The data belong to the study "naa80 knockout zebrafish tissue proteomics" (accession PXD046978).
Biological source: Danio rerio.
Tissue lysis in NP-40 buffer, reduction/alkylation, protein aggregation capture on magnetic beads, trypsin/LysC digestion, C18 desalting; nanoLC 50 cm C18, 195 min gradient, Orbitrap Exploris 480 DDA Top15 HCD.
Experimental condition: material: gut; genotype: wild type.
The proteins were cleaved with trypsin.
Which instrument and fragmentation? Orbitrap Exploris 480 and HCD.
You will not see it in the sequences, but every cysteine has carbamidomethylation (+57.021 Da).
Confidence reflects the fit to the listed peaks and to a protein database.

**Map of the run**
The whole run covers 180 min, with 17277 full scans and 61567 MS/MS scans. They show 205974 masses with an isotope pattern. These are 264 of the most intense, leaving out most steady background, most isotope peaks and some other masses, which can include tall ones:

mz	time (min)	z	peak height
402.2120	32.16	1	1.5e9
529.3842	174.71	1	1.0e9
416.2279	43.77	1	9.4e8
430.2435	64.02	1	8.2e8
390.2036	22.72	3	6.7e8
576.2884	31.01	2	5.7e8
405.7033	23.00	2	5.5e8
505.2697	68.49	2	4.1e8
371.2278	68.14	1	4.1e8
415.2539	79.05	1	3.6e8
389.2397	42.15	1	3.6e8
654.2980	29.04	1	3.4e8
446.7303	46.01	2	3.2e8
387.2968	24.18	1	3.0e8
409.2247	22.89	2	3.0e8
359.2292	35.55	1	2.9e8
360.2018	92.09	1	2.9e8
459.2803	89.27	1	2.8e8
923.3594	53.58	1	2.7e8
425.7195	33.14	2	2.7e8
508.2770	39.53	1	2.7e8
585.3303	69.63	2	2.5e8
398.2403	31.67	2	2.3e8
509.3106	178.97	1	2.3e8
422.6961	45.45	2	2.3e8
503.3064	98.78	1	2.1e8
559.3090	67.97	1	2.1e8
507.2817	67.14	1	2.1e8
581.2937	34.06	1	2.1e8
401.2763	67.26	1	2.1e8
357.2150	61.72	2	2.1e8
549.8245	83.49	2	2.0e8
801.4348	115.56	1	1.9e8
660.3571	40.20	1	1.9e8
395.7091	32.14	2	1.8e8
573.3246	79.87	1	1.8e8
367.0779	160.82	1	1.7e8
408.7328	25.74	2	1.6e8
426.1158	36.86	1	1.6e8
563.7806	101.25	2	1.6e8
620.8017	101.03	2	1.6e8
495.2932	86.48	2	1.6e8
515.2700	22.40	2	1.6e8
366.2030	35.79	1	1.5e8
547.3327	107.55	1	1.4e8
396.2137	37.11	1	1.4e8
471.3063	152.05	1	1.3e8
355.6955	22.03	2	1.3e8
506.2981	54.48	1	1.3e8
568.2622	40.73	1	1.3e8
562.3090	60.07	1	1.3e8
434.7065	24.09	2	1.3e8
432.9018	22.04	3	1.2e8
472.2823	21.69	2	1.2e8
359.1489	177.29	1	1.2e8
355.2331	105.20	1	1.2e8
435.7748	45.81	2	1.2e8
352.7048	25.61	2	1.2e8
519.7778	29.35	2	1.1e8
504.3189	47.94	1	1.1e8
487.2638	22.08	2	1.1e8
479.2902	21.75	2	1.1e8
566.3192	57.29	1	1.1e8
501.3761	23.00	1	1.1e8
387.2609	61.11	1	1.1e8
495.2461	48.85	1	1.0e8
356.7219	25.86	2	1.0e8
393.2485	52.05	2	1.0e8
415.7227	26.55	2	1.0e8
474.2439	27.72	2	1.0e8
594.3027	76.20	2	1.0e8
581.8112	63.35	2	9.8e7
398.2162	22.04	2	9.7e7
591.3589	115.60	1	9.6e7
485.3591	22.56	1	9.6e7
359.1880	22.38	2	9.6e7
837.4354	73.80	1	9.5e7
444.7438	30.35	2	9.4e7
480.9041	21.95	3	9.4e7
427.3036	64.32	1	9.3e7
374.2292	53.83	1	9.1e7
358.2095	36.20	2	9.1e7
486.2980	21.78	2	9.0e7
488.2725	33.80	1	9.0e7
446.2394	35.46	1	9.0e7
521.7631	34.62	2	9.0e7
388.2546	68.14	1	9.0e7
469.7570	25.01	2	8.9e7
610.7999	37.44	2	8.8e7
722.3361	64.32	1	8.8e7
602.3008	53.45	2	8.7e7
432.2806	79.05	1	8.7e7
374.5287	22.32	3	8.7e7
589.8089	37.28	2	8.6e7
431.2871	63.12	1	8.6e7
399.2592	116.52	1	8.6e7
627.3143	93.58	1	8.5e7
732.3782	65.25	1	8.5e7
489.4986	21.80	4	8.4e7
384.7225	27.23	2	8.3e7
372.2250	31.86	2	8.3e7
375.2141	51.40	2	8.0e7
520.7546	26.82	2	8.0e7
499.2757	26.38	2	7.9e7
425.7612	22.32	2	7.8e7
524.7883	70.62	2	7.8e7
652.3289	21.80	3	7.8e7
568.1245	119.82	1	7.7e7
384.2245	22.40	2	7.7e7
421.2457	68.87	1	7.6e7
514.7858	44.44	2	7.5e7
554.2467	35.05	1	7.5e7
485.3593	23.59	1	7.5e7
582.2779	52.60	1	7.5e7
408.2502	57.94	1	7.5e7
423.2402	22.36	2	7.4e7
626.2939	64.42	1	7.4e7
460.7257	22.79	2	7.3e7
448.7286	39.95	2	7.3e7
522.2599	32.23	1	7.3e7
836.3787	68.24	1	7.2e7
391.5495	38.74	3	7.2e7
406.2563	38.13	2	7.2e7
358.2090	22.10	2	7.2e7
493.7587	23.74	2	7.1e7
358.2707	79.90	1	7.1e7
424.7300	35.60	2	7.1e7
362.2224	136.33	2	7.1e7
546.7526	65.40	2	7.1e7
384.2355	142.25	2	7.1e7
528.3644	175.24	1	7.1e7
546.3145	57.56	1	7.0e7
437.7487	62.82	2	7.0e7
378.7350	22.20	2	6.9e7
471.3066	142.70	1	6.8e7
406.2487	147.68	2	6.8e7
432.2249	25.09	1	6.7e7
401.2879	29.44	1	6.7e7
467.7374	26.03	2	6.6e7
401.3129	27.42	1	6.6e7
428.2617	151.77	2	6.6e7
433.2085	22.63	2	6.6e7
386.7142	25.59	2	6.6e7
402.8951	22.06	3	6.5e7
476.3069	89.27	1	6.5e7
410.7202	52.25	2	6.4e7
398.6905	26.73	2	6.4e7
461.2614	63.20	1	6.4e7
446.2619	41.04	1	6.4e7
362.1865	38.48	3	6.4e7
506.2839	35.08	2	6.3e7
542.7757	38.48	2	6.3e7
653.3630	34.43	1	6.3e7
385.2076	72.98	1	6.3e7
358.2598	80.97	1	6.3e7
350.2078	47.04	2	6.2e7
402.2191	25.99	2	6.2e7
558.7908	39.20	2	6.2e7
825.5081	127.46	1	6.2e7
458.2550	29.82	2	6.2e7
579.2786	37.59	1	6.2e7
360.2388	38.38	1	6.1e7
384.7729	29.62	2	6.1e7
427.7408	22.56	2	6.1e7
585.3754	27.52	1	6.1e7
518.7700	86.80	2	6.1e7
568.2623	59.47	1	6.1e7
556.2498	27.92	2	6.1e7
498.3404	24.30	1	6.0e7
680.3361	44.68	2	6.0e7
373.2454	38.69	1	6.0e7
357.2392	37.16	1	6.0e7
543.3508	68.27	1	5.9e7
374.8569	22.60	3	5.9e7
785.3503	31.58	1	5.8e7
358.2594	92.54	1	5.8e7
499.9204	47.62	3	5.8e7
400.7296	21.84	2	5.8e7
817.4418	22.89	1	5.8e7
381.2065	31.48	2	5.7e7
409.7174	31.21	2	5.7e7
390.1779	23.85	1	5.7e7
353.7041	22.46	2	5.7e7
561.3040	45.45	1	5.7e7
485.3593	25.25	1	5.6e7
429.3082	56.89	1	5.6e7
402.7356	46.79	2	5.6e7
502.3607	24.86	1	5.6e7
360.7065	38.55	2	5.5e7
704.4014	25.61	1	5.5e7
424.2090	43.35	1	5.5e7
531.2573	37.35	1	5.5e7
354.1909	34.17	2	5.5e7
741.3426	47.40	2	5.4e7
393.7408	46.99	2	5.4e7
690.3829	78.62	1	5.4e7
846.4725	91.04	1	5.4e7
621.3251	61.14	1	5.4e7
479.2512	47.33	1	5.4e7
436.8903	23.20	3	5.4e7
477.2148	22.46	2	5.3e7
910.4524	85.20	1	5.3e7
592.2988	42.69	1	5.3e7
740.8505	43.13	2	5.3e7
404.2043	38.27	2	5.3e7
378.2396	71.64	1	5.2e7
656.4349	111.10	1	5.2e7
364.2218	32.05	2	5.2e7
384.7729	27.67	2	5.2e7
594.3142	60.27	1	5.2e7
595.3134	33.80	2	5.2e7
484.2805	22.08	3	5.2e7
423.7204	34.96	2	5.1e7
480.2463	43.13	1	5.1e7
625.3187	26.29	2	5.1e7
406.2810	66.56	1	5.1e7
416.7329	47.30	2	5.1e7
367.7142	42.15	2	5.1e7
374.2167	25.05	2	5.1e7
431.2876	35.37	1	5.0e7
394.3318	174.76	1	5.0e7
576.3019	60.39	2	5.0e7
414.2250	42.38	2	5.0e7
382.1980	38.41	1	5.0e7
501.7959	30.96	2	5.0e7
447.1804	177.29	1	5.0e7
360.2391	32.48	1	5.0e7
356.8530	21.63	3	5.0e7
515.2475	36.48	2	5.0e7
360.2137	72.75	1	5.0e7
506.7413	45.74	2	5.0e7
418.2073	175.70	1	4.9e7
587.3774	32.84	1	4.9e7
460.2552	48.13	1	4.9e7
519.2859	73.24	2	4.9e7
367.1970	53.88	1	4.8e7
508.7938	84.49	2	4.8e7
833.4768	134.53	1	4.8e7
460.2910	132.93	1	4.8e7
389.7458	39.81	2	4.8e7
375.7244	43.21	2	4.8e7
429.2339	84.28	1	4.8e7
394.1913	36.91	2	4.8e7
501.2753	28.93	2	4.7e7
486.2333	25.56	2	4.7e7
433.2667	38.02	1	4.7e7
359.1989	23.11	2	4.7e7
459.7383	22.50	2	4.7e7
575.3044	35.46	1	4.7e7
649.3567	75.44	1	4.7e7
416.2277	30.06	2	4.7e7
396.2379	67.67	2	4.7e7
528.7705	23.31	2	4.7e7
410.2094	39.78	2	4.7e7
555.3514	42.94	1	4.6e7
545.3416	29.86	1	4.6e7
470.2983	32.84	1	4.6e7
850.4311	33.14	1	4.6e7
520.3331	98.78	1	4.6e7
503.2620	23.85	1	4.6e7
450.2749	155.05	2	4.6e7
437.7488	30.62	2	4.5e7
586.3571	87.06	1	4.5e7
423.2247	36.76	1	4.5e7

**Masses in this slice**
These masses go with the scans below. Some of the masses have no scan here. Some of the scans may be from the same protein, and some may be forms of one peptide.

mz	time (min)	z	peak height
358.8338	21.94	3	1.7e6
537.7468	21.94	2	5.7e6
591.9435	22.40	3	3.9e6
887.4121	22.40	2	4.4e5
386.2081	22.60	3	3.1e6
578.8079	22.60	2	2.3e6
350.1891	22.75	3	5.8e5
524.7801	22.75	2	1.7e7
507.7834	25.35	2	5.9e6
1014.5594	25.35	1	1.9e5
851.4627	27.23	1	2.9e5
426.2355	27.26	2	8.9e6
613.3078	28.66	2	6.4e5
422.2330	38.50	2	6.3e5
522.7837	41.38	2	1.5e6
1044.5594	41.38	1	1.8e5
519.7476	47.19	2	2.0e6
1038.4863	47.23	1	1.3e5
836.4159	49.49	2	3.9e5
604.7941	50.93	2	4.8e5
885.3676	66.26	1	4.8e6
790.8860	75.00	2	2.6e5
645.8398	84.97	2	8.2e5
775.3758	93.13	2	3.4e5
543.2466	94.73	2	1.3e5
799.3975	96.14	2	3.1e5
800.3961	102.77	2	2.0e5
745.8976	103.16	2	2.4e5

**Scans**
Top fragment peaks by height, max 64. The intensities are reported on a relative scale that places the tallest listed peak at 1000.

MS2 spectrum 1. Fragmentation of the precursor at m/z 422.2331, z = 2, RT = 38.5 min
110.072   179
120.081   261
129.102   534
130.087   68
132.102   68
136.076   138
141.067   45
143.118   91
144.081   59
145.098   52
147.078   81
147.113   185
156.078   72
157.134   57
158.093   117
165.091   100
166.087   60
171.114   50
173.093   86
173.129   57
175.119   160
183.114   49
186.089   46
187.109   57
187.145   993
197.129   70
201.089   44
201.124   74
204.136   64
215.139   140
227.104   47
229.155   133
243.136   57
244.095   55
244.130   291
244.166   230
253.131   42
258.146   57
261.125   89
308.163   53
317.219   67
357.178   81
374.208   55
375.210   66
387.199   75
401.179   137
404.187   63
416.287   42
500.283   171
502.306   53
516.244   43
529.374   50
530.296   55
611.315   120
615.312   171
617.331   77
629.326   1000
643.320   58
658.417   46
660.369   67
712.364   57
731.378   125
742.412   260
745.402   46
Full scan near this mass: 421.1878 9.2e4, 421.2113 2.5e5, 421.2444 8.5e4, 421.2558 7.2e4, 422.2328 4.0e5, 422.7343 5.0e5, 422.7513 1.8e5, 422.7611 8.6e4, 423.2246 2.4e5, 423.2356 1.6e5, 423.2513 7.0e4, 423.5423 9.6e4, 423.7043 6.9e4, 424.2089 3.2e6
Candidates:
1) TLERDPL (95%)
Annotation: y1 (132.10), y2 (229.16), y5 (629.33), y6 (742.41), b2 (215.14), b4 (500.28), b5 (615.31), b6 (712.36), y5-H2O (611.32), b2-H2O (197.13), a2 (187.15), ERD internal (401.18)

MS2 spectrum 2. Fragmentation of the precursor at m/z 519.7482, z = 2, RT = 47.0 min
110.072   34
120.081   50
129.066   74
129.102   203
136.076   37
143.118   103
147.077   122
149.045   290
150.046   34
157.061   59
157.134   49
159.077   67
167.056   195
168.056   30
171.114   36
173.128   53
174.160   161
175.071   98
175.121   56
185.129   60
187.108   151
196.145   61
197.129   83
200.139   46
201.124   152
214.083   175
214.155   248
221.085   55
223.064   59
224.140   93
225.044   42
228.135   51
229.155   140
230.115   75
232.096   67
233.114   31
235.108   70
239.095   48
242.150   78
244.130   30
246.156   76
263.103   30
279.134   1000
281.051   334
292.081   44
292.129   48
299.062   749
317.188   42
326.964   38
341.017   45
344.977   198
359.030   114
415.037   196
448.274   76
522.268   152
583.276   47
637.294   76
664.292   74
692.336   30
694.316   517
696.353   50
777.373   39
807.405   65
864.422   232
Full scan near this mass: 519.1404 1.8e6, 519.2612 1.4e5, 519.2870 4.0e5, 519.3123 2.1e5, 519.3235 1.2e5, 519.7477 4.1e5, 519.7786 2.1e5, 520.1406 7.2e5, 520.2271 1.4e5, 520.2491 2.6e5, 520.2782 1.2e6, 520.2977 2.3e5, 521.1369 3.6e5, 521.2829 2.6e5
Candidates:
1) SSGLGDFEAR (99%)
Annotation: y1 (175.12), y2 (246.16), y4 (522.27), y5 (637.29), y6 (694.32), y7 (807.41), y8 (864.42), b2 (175.07), b3 (232.10), b7 (664.29), b2-H2O (157.06), b3-H2O (214.08), a2 (147.08), GLG internal (228.14), F immonium (120.08)

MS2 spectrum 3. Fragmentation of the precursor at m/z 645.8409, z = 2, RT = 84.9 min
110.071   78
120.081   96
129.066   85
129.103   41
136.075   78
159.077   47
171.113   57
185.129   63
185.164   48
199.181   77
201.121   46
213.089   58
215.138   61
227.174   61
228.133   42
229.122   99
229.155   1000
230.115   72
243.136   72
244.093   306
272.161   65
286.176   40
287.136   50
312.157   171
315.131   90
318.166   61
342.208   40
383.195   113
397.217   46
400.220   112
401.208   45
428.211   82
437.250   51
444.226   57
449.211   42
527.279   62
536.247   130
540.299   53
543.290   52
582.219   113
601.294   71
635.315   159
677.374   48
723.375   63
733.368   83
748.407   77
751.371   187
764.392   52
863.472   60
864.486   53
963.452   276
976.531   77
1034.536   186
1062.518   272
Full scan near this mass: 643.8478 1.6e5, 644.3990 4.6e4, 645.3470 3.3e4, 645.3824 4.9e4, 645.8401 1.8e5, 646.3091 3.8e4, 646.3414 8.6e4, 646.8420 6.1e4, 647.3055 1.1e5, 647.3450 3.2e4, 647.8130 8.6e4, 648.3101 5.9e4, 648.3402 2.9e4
Candidates:
1) AGDALVSHPDVPL (99%)
Annotation: y2 (229.16), y5 (540.30), y6 (677.37), y7 (764.39), y8 (863.47), y9 (976.53), b2 (129.07), b3 (244.09), b4 (315.13), b5 (428.21), b6 (527.28), b8 (751.37), b10 (963.45), b11 (1062.52), b8-H2O (733.37), a4 (287.14), a5 (400.22), a8 (723.38), AL internal (185.13), PDV internal (312.16), LVSH internal (437.25), HPDV internal (449.21), H immonium (110.07)

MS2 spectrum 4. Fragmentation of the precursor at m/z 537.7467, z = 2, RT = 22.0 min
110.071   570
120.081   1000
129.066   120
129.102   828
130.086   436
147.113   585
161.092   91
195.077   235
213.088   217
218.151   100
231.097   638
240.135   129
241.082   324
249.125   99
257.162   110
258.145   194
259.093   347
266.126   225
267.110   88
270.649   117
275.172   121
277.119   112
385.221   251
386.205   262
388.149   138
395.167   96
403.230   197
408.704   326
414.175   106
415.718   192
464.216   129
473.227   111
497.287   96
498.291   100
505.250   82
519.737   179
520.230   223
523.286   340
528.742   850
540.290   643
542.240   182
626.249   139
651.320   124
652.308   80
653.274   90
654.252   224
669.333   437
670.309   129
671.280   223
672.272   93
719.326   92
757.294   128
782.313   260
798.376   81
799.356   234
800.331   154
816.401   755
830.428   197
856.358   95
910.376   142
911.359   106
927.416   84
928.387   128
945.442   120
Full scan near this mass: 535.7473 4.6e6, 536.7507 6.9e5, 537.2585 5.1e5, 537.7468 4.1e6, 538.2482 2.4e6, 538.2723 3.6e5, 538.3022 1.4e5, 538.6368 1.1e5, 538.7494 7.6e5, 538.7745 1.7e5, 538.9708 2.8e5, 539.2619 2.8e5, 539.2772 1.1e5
Candidates:
1) EEFEHQQK (99%)
Annotation: y1 (147.11), y2 (275.17), y3 (403.23), y4 (540.29), y4++ (270.65), y5 (669.33), y6 (816.40), y6++ (408.70), y7 (945.44), y7++ (473.23), b2 (259.09), b7 (928.39), y1-H2O (129.10), y1-NH3 (130.09), y2-H2O (257.16), y2-NH3 (258.15), y3-H2O (385.22), y3-NH3 (386.21), y5-H2O (651.32), y5-NH3 (652.31), y7-H2O++ (464.22), b2-H2O (241.08), b3-H2O (388.15), b5-H2O (654.25), b6-H2O (782.31), b7-H2O (910.38), b7-NH3 (911.36), a2 (231.10), prec-H2O++ (528.74), EF-CO internal (249.13), HQ internal (266.13), EH internal (267.11), EF internal (277.12), EHQ internal (395.17), FEH internal (414.18), FEHQ internal (542.24), H immonium (110.07), F immonium (120.08)

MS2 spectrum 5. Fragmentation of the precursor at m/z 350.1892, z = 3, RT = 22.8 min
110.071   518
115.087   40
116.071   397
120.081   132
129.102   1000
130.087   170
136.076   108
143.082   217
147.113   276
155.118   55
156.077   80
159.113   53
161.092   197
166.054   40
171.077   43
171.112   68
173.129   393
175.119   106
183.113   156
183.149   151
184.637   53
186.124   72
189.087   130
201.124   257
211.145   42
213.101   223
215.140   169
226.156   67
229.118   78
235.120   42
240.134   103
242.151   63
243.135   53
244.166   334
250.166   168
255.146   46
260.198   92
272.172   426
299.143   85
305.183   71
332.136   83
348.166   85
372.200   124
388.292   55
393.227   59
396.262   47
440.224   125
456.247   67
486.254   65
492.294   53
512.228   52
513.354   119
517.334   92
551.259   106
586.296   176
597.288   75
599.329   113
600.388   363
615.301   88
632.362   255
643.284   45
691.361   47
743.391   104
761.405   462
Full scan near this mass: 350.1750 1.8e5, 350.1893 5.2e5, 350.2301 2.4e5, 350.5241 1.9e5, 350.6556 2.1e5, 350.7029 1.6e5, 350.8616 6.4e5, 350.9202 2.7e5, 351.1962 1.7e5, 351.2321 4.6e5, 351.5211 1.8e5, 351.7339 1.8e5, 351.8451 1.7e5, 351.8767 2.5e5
Candidates:
1) STVEDEKLK (99%)
Annotation: y1 (147.11), y2 (260.20), y3 (388.29), y4 (517.33), y5 (632.36), y6 (761.41), b2 (189.09), y1-H2O (129.10), y1-NH3 (130.09), y4-H2O++ (250.17), y6-H2O (743.39), y6-H2O++ (372.20), b2-H2O (171.08), a2 (161.09), DEKL internal (486.25)

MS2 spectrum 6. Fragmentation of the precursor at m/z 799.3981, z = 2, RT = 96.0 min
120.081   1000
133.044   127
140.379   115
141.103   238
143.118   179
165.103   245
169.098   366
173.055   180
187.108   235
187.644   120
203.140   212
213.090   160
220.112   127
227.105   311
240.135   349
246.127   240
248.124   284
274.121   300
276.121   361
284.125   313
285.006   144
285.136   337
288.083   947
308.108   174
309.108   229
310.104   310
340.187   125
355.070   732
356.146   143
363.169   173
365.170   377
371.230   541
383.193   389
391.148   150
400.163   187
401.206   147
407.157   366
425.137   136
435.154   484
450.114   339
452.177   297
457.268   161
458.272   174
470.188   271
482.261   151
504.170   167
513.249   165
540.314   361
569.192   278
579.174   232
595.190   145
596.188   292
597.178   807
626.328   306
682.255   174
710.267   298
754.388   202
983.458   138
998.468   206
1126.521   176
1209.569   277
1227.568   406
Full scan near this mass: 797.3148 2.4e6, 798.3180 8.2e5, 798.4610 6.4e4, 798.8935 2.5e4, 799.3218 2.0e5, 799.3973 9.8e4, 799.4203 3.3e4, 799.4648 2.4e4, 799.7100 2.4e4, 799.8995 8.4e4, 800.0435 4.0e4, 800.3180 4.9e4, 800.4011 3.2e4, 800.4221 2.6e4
Candidates:
1) FHDLIQDEQTPAAL (99%)
Annotation: y2 (203.14), y4 (371.23), b2 (285.14), b3 (400.16), b4 (513.25), b5 (626.33), b6 (754.39), b8 (998.47), b9 (1126.52), b10 (1227.57), b10-H2O (1209.57), PAA internal (240.14), F immonium (120.08)

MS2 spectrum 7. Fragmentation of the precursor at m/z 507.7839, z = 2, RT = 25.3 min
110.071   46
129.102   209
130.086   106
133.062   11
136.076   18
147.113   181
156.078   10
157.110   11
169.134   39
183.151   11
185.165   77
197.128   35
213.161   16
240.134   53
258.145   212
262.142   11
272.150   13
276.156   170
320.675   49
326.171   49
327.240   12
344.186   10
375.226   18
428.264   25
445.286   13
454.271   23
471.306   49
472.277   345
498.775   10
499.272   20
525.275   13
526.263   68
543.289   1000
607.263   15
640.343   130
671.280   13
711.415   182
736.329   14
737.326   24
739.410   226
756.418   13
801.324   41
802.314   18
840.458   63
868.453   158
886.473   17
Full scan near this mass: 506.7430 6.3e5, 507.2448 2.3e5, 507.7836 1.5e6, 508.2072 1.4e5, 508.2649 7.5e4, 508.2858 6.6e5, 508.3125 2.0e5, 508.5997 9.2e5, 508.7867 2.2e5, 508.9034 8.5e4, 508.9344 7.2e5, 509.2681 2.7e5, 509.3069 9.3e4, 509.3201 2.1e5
Candidates:
1) RGTLDPVEK (99%)
Annotation: y1 (147.11), y2 (276.16), y3 (375.23), y4 (472.28), b4 (428.26), b5 (543.29), b5++ (272.15), b6 (640.34), b6++ (320.68), b7 (739.41), b8 (868.45), y1-H2O (129.10), y1-NH3 (130.09), y2-H2O (258.15), y4-H2O (454.27), b5-H2O (525.28), b5-NH3 (526.26), a7 (711.42), a8 (840.46), prec-H2O++ (498.78), prec-NH3++ (499.27), PV-CO internal (169.13), PV internal (197.13), LDP internal (326.17)

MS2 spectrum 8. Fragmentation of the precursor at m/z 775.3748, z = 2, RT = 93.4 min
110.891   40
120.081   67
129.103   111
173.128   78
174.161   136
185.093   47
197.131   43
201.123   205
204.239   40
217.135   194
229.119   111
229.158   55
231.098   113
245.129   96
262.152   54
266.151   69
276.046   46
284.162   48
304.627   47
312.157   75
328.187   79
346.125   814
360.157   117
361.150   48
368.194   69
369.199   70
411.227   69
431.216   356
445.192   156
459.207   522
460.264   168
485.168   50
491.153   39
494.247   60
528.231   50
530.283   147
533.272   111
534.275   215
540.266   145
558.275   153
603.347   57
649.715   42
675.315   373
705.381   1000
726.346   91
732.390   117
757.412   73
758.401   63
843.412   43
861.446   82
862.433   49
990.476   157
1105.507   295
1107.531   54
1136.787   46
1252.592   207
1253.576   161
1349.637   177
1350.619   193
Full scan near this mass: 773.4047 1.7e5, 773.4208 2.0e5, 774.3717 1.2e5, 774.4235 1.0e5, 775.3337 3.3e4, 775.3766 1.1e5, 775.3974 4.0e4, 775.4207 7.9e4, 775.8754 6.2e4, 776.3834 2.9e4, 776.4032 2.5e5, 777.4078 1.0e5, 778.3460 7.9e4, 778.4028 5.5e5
Candidates:
1) VTPFDEEEEVISR (99%)
Annotation: y2 (262.15), y5 (603.35), y6 (732.39), y7 (861.45), y7++ (431.22), y8 (990.48), y9 (1105.51), y10 (1252.59), y11 (1349.64), y11++ (675.32), b2 (201.12), y7-H2O (843.41), a2 (173.13), PFD internal (360.16), F immonium (120.08)

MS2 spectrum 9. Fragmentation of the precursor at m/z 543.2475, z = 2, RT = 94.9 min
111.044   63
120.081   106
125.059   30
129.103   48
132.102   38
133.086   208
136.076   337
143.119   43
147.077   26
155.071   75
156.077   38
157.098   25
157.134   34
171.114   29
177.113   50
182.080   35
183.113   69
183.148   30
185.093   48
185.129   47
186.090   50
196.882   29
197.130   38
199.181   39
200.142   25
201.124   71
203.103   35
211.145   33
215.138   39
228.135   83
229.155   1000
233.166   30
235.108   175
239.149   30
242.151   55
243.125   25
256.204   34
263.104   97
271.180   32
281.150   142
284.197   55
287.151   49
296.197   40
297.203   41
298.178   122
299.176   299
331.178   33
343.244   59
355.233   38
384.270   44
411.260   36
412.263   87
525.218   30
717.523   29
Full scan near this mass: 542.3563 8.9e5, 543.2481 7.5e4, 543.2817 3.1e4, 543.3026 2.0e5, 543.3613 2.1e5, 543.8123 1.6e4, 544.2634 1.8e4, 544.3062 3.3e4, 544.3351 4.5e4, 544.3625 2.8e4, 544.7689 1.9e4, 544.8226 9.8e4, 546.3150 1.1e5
Candidates: no confident match

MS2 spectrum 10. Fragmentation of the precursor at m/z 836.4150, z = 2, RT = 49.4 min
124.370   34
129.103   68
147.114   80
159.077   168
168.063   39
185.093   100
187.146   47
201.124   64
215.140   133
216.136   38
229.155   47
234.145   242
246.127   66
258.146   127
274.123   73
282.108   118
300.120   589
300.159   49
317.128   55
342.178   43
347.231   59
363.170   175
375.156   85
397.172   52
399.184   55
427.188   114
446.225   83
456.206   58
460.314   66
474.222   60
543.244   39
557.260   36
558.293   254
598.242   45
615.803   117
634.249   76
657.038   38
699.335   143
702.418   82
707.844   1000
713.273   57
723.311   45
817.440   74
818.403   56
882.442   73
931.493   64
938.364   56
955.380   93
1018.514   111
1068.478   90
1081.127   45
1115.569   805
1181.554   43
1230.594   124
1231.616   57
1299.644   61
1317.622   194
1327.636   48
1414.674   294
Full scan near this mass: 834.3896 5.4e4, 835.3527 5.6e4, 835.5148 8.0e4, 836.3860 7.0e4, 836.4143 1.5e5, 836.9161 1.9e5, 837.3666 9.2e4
Candidates:
1) TGVPSDPSNDNGALISK (99%)
Annotation: y1 (147.11), y2 (234.15), y3 (347.23), y4 (460.31), y7 (702.42), y8 (817.44), y9 (931.49), y10 (1018.51), y11 (1115.57), y11++ (558.29), y12 (1230.59), y12++ (615.80), y13 (1317.62), y14 (1414.67), y14++ (707.84), b2 (159.08), b3 (258.15), b6 (557.26), y1-H2O (129.10), y2-H2O (216.14), y14-NH3++ (699.34), PS internal (185.09), IS internal (201.12), PSD-H2O internal (282.11), PSD internal (300.12), PSDP internal (397.17)

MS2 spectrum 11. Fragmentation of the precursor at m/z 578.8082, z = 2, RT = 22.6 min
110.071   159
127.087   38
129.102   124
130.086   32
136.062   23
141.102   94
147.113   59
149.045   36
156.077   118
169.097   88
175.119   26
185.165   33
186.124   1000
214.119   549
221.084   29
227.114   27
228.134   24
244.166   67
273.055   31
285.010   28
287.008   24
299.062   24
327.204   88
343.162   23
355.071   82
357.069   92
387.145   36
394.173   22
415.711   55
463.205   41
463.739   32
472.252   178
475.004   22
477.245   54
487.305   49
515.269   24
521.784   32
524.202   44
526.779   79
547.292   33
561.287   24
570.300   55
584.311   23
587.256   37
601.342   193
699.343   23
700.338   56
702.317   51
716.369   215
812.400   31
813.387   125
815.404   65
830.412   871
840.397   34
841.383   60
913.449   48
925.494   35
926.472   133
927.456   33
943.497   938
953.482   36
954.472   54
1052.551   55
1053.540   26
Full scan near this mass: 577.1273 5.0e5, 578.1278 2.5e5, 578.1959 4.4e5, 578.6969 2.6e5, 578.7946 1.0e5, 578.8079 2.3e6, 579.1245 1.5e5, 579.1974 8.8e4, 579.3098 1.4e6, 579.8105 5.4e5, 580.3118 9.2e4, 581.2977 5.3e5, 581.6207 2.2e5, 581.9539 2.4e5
Candidates:
1) NVINDNSRPK (99%)
Annotation: y1 (147.11), y2 (244.17), y5 (601.34), y6 (716.37), y7 (830.41), y7++ (415.71), y8 (943.50), y8++ (472.25), y9++ (521.78), b2 (214.12), b3 (327.20), b8 (913.45), y1-H2O (129.10), y1-NH3 (130.09), y5-NH3 (584.31), y6-NH3 (699.34), y7-H2O (812.40), y7-NH3 (813.39), y8-H2O (925.49), y8-NH3 (926.47), y8-NH3++ (463.74), a2 (186.12), prec-NH3++ (570.30), IN internal (228.13), IND internal (343.16)

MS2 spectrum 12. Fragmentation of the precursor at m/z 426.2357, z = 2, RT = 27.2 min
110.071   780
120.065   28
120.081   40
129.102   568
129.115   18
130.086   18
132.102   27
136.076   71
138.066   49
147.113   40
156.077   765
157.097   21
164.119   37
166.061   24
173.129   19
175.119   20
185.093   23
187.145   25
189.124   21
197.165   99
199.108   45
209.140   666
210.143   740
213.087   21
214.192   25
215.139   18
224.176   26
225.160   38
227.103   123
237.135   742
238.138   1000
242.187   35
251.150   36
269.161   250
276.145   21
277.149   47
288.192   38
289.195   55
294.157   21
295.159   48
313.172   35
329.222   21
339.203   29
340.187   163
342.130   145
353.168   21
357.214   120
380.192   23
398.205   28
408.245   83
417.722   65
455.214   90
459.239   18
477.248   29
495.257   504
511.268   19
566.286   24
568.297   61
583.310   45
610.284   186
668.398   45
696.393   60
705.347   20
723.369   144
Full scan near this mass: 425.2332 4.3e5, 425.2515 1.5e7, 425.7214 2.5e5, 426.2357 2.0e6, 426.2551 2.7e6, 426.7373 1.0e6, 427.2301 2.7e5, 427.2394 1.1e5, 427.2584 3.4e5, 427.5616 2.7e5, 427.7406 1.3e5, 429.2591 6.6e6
Candidates:
1) KLDPELH (99%)
Annotation: y1 (156.08), y2 (269.16), y3 (398.21), y4 (495.26), y5 (610.28), y6 (723.37), b2 (242.19), b3 (357.21), b5 (583.31), b6 (696.39), y1-H2O (138.07), y2-H2O (251.15), y3-H2O (380.19), y4-H2O (477.25), b2-H2O (224.18), b2-NH3 (225.16), b3-H2O (339.20), b3-NH3 (340.19), b5-NH3 (566.29), a2 (214.19), a3 (329.22), a6 (668.40), prec-NH3++ (417.72), DPE internal (342.13), LDPE internal (455.21), H immonium (110.07)

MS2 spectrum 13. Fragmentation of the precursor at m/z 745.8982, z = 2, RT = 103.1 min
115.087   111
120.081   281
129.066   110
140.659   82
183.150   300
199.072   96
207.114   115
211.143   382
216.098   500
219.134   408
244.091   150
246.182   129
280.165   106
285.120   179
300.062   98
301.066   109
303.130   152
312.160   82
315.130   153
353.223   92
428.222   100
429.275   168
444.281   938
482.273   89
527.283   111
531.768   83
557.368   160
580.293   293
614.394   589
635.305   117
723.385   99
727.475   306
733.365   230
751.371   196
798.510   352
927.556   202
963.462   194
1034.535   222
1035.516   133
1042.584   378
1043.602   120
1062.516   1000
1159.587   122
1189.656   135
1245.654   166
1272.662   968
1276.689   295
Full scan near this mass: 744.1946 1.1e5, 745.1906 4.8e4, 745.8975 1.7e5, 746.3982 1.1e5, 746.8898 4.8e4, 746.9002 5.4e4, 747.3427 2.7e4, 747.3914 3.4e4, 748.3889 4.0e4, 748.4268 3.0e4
Compared with scan 3, this peptide measures about 200.11 Da heavier. Recurring here: that scan's b2, b3, b4, b5, b6, b8, b10 and b11. Shifted by that mass: that scan's y2 to 429.28 (y4 here).
Candidates:
1) AGDALVSHPDVPLIS (99%)
Annotation: y2 (219.13), y4 (429.28), b2 (129.07), b3 (244.09), b4 (315.13), b5 (428.22), b6 (527.28), b8 (751.37), b10 (963.46), b11 (1062.52), b11++ (531.77), b12 (1159.59), b12++ (580.29), b13 (1272.66), b8-H2O (733.37), a3 (216.10), a8 (723.39), a11 (1034.54), PL-CO internal (183.15), PL internal (211.14)

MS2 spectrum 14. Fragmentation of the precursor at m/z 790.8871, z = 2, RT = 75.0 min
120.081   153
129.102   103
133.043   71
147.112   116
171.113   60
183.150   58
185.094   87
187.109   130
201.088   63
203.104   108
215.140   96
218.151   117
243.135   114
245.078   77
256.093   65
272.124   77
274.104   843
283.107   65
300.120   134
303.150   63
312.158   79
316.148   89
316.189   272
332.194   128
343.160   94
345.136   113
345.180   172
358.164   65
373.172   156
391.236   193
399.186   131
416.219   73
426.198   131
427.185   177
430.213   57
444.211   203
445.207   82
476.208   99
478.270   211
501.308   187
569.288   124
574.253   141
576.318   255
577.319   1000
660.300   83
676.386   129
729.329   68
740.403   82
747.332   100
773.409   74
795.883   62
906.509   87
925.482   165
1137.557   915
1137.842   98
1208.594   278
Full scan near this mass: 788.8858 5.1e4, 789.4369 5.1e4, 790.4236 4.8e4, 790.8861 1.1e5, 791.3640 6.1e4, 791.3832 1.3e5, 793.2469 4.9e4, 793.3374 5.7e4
Candidates:
1) TGDVAPDGQYVSPFK (95%)
Annotation: y1 (147.11), y3 (391.24), y4 (478.27), y6 (740.40), y8 (925.48), y10 (1137.56), y10++ (569.29), y11 (1208.59), b3 (274.10), b4 (373.17), b5 (444.21), y1-H2O (129.10), b3-H2O (256.09), b5-H2O (426.20), a4 (345.18), a5 (416.22), VA internal (171.11), SP internal (185.09), VS internal (187.11), GDV internal (272.12), PDGQYV internal (660.30), F immonium (120.08)

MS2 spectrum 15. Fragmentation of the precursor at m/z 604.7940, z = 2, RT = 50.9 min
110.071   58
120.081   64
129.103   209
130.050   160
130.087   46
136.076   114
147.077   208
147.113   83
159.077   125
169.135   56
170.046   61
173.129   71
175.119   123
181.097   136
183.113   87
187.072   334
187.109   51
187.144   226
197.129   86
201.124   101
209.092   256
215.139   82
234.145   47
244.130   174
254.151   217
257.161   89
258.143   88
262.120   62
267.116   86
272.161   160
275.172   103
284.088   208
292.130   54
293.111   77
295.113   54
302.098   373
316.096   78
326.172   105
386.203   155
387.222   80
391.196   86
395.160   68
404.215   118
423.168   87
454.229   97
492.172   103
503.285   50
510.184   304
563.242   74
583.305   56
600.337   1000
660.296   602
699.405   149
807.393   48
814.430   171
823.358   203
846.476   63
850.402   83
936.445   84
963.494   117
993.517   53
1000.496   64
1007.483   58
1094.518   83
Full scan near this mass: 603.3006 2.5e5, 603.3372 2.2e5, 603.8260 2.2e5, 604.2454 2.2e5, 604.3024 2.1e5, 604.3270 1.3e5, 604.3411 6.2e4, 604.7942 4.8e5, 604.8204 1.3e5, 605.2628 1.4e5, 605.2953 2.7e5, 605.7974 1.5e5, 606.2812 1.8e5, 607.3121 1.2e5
Candidates:
1) (pyro)-QPGEDVPVEQK (99%)
Annotation: y1 (147.11), y2 (275.17), y3 (404.22), y4 (503.29), y5 (600.34), y6 (699.41), y7 (814.43), y9 (1000.50), b2 (209.09), b4 (395.16), b5 (510.18), y1-H2O (129.10), y1-NH3 (130.09), y2-H2O (257.16), y2-NH3 (258.14), y3-H2O (386.20), y5-NH3 (583.31), b5-H2O (492.17), a2 (181.10), GED-H2O internal (284.09), GED internal (302.10), PVE internal (326.17), PVEQ internal (454.23)

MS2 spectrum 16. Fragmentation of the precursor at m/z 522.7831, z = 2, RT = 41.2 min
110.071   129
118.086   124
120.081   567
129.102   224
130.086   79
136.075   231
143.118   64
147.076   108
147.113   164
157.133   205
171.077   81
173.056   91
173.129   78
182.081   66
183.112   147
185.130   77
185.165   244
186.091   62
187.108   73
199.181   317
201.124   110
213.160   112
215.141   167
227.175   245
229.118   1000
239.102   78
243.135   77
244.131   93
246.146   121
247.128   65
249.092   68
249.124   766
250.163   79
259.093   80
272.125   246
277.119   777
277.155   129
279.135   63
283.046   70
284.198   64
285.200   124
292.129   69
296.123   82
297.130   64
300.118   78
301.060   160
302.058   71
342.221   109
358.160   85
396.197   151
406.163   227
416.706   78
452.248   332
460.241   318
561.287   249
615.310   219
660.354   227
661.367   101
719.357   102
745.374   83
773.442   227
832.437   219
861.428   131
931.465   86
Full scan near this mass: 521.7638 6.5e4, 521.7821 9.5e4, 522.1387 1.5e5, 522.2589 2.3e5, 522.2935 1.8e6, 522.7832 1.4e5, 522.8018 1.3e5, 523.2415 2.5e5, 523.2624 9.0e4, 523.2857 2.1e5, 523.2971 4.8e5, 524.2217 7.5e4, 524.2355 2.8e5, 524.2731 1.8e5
Candidates:
1) DGVIVTPSEK (99%)
Annotation: y1 (147.11), y4 (460.24), y5 (561.29), y6 (660.35), y7 (773.44), b2 (173.06), b3 (272.13), y1-H2O (129.10), y1-NH3 (130.09), a3 (244.13)

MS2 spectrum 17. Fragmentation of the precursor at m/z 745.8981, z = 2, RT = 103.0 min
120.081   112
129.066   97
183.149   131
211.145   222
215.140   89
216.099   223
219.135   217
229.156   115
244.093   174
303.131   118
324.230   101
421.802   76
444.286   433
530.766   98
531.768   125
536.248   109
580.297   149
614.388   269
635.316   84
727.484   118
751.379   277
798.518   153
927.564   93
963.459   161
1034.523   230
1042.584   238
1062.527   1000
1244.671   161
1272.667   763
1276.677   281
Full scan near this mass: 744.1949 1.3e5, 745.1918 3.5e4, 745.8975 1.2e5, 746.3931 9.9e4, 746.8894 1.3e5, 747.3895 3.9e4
The same precursor as scan 13 and at about the same time. The peaks in common include that scan's b3, b8, b10, b11, b11++, b12++, b13 and y2.
Candidates:
1) AGDALVSHPDVPLIS (99%)
Annotation: y2 (219.14), b2 (129.07), b3 (244.09), b8 (751.38), b10 (963.46), b11 (1062.53), b11++ (531.77), b12++ (580.30), b13 (1272.67), a3 (216.10), a13 (1244.67), PL-CO internal (183.15), PL internal (211.15), PLI internal (324.23)

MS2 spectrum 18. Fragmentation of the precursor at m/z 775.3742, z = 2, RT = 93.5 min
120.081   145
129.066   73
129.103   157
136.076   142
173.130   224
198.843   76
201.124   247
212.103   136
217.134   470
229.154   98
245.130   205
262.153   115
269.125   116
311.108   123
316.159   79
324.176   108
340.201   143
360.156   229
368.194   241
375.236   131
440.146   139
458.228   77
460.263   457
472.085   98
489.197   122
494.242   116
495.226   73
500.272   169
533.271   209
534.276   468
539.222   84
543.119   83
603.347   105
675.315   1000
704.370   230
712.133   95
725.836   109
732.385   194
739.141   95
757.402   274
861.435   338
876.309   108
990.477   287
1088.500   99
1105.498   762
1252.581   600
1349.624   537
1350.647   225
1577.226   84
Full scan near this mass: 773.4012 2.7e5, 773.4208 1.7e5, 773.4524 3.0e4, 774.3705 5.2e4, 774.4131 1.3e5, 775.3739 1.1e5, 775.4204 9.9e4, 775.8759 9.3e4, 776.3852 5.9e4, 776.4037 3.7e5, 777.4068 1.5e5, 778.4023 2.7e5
The same precursor as scan 8 and at about the same time. The peaks in common include scan 8's y5, y6, y7, y8, y9, y10, y11 and y11++.
Candidates:
1) VTPFDEEEEVISR (99%)
Annotation: y2 (262.15), y3 (375.24), y5 (603.35), y6 (732.39), y7 (861.44), y8 (990.48), y9 (1105.50), y10 (1252.58), y11 (1349.62), y11++ (675.32), y12++ (725.84), b2 (201.12), a2 (173.13), PF-CO internal (217.13), PF internal (245.13), PFD internal (360.16), PFDE internal (489.20), F immonium (120.08)

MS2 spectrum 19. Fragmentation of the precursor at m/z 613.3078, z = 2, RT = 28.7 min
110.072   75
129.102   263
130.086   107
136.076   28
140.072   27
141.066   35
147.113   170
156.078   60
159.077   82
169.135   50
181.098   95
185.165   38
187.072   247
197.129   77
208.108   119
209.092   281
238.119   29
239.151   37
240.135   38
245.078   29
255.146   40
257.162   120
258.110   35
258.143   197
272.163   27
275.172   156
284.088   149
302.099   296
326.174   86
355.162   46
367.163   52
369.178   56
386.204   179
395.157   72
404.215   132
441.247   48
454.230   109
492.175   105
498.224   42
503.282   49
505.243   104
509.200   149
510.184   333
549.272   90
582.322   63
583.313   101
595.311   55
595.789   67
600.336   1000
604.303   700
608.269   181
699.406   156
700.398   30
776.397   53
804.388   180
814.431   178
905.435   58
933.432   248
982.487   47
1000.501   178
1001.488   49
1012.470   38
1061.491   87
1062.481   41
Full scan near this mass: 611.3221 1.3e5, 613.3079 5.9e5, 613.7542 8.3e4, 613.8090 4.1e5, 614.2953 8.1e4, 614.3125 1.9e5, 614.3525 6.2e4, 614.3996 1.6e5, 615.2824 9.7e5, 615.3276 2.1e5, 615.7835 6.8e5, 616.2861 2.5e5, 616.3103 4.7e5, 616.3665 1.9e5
Relative to scan 15, the neutral mass is about 17.03 Da heavier. The peaks in common include that scan's y1, y2, y3, y4, y5, y6, y7 and y9.
Candidates:
1) QPGEDVPVEQK (99%)
Annotation: y1 (147.11), y2 (275.17), y3 (404.22), y4 (503.28), y5 (600.34), y6 (699.41), y7 (814.43), y9 (1000.50), y10++ (549.27), y1-H2O (129.10), y1-NH3 (130.09), y2-H2O (257.16), y2-NH3 (258.14), y3-H2O (386.20), y5-H2O (582.32), y5-NH3 (583.31), y9-H2O (982.49), b2-H2O (208.11), b2-NH3 (209.09), b4-NH3 (395.16), b5-H2O (509.20), b5-NH3 (510.18), b6-H2O (608.27), b8-H2O (804.39), b9-H2O (933.43), b10-H2O (1061.49), b10-NH3 (1062.48), a3 (255.15), prec-H2O++ (604.30), GE-CO internal (159.08), VP-CO internal (169.14), GE internal (187.07), VP internal (197.13), ED internal (245.08), EQ internal (258.11), GED-H2O internal (284.09), GED internal (302.10), PVE internal (326.17), PVEQ internal (454.23)

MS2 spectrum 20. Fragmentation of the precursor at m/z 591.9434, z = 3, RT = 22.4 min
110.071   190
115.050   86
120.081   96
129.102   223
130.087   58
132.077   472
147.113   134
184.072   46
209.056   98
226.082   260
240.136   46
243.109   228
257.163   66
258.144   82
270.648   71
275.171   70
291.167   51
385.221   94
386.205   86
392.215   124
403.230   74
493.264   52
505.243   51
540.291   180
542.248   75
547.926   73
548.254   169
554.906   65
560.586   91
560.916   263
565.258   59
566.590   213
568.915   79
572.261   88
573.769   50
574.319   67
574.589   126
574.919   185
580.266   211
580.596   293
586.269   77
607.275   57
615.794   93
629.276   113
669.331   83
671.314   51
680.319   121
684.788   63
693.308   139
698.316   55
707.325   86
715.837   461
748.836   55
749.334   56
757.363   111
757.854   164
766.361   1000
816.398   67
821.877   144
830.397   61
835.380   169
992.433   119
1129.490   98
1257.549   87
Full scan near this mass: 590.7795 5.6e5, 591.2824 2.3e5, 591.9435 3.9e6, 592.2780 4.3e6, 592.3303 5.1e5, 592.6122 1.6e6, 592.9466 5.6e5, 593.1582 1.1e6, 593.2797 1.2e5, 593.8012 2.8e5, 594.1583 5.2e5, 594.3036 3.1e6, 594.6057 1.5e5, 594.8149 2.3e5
Compared with scan 4, the neutral mass is about 699.33 Da heavier. Recurring here: scan 4's y1, y2, y3, y4, y4++, y5 and y6.
Candidates:
1) NQTAEREEFEHQQK (99%)
Annotation: y1 (147.11), y2 (275.17), y3 (403.23), y4 (540.29), y4++ (270.65), y5 (669.33), y6 (816.40), y9++ (615.79), y10++ (680.32), y11++ (715.84), y12++ (766.36), y13++ (830.40), b2 (243.11), y1-H2O (129.10), y1-NH3 (130.09), y2-H2O (257.16), y2-NH3 (258.14), y3-H2O (385.22), y3-NH3 (386.21), y10-H2O++ (671.31), y11-NH3++ (707.33), y12-H2O++ (757.36), y12-NH3++ (757.85), y13-NH3++ (821.88), b2-NH3 (226.08), prec-NH3+++ (586.27), H immonium (110.07), F immonium (120.08)

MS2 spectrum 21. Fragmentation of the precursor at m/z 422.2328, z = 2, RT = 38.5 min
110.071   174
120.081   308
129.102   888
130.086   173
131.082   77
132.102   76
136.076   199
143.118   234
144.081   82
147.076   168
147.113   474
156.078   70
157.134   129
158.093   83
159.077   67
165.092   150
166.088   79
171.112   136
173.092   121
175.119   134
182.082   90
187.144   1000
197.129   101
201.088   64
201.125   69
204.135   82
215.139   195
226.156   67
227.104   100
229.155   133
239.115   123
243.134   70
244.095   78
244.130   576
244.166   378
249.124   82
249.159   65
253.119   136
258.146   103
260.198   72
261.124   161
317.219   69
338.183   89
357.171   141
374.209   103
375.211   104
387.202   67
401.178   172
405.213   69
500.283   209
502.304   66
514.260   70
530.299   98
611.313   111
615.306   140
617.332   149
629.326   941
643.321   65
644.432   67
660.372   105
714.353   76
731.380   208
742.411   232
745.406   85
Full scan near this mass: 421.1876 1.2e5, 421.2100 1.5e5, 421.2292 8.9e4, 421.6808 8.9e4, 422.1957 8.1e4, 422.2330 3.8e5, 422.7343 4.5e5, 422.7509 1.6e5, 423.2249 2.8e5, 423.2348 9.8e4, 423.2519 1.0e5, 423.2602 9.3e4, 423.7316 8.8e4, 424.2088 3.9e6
The same precursor as scan 1 and at about the same time. The peaks in common include that scan's b2, b4, b5, y1, y2, y5 and y6.
Candidates:
1) TLERDPL (95%)
Annotation: y1 (132.10), y2 (229.16), y5 (629.33), y6 (742.41), b2 (215.14), b4 (500.28), b5 (615.31), y5-H2O (611.31), b2-H2O (197.13), a2 (187.14), ERD internal (401.18), LERD internal (514.26)

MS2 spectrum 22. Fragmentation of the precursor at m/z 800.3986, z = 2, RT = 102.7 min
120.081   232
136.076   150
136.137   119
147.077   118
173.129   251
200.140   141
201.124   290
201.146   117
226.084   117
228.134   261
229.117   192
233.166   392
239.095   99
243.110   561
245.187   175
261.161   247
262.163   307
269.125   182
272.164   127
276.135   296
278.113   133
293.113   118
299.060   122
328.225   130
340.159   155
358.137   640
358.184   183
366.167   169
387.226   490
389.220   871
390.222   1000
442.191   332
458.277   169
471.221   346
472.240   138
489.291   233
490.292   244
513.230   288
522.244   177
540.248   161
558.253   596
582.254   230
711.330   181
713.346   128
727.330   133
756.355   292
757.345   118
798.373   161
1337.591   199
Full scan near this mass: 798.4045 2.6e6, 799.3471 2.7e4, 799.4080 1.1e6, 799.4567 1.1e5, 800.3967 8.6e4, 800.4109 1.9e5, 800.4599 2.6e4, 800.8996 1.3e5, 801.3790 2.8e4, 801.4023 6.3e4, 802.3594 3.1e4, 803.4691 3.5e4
Candidates:
1) NQDLSPTPSEQASIL (90%)
Annotation: y2 (245.19), b2 (243.11), b3 (358.14), b4 (471.22), b5 (558.25), b7 (756.36), b2-NH3 (226.08), b5-H2O (540.25), b13-H2O (1337.59), PSEQ internal (442.19), PSEQA internal (513.23)

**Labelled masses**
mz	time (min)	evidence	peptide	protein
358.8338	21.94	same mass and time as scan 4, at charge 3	EEFEHQQK	hspa8
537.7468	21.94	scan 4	EEFEHQQK	hspa8
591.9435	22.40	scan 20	NQTAEREEFEHQQK	hspa8
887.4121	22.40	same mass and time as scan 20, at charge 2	NQTAEREEFEHQQK	hspa8
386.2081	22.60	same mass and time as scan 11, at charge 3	NVINDNSRPK	hspa8
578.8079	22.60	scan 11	NVINDNSRPK	hspa8
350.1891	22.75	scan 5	STVEDEKLK	hspa8
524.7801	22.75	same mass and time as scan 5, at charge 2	STVEDEKLK	hspa8
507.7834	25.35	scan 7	RGTLDPVEK	hspa8
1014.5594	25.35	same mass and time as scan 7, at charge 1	RGTLDPVEK	hspa8
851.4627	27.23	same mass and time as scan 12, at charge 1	KLDPELH	ilf2
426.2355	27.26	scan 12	KLDPELH	ilf2
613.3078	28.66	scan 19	QPGEDVPVEQK	acox3
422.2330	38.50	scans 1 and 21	TLERDPL	acox3
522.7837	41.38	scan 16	DGVIVTPSEK	ilf2
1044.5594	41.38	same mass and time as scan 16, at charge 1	DGVIVTPSEK	ilf2
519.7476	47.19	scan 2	SSGLGDFEAR	acox3
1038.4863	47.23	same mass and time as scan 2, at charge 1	SSGLGDFEAR	acox3
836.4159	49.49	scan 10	TGVPSDPSNDNGALISK	aldh8a1
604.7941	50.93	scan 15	(pyro)-QPGEDVPVEQK	acox3
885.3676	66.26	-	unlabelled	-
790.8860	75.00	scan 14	TGDVAPDGQYVSPFK	acox3
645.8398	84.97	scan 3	AGDALVSHPDVPL	aldh8a1
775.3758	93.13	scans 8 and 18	VTPFDEEEEVISR	aldh8a1
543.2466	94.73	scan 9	unlabelled	-
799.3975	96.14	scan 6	FHDLIQDEQTPAAL	acox3
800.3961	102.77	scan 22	NQDLSPTPSEQASIL	ilf2
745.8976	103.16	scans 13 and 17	AGDALVSHPDVPLIS	aldh8a1

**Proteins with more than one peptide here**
- Scans 1, 2, 6, 14, 15, 19 and 21: 5 peptides of Acyl-coenzyme A oxidase (acox3, A0A8M1PGE7). These scans cover residues 62-68, 72-82, 285-299, 546-555 and 579-592 of its 708 residues.
- Scans 3, 8, 10, 13, 17 and 18: 4 peptides of 2-aminomuconic semialdehyde dehydrogenase (aldh8a1, Q66I21). These scans cover residues 214-228, 316-332 and 399-411 of its 487 residues.
- Scans 4, 5, 7, 11 and 20: 5 peptides of Heat shock cognate 71 kDa protein (hspa8, Q90473). These scans cover residues 93-102, 311-319, 551-559 and 584-597 of its 649 residues.
- Scans 12, 16 and 22: 3 peptides of Interleukin enhancer-binding factor 2 homolog (ilf2, Q6NZ06). These scans cover residues 61-75, 186-192 and 347-356 of its 387 residues.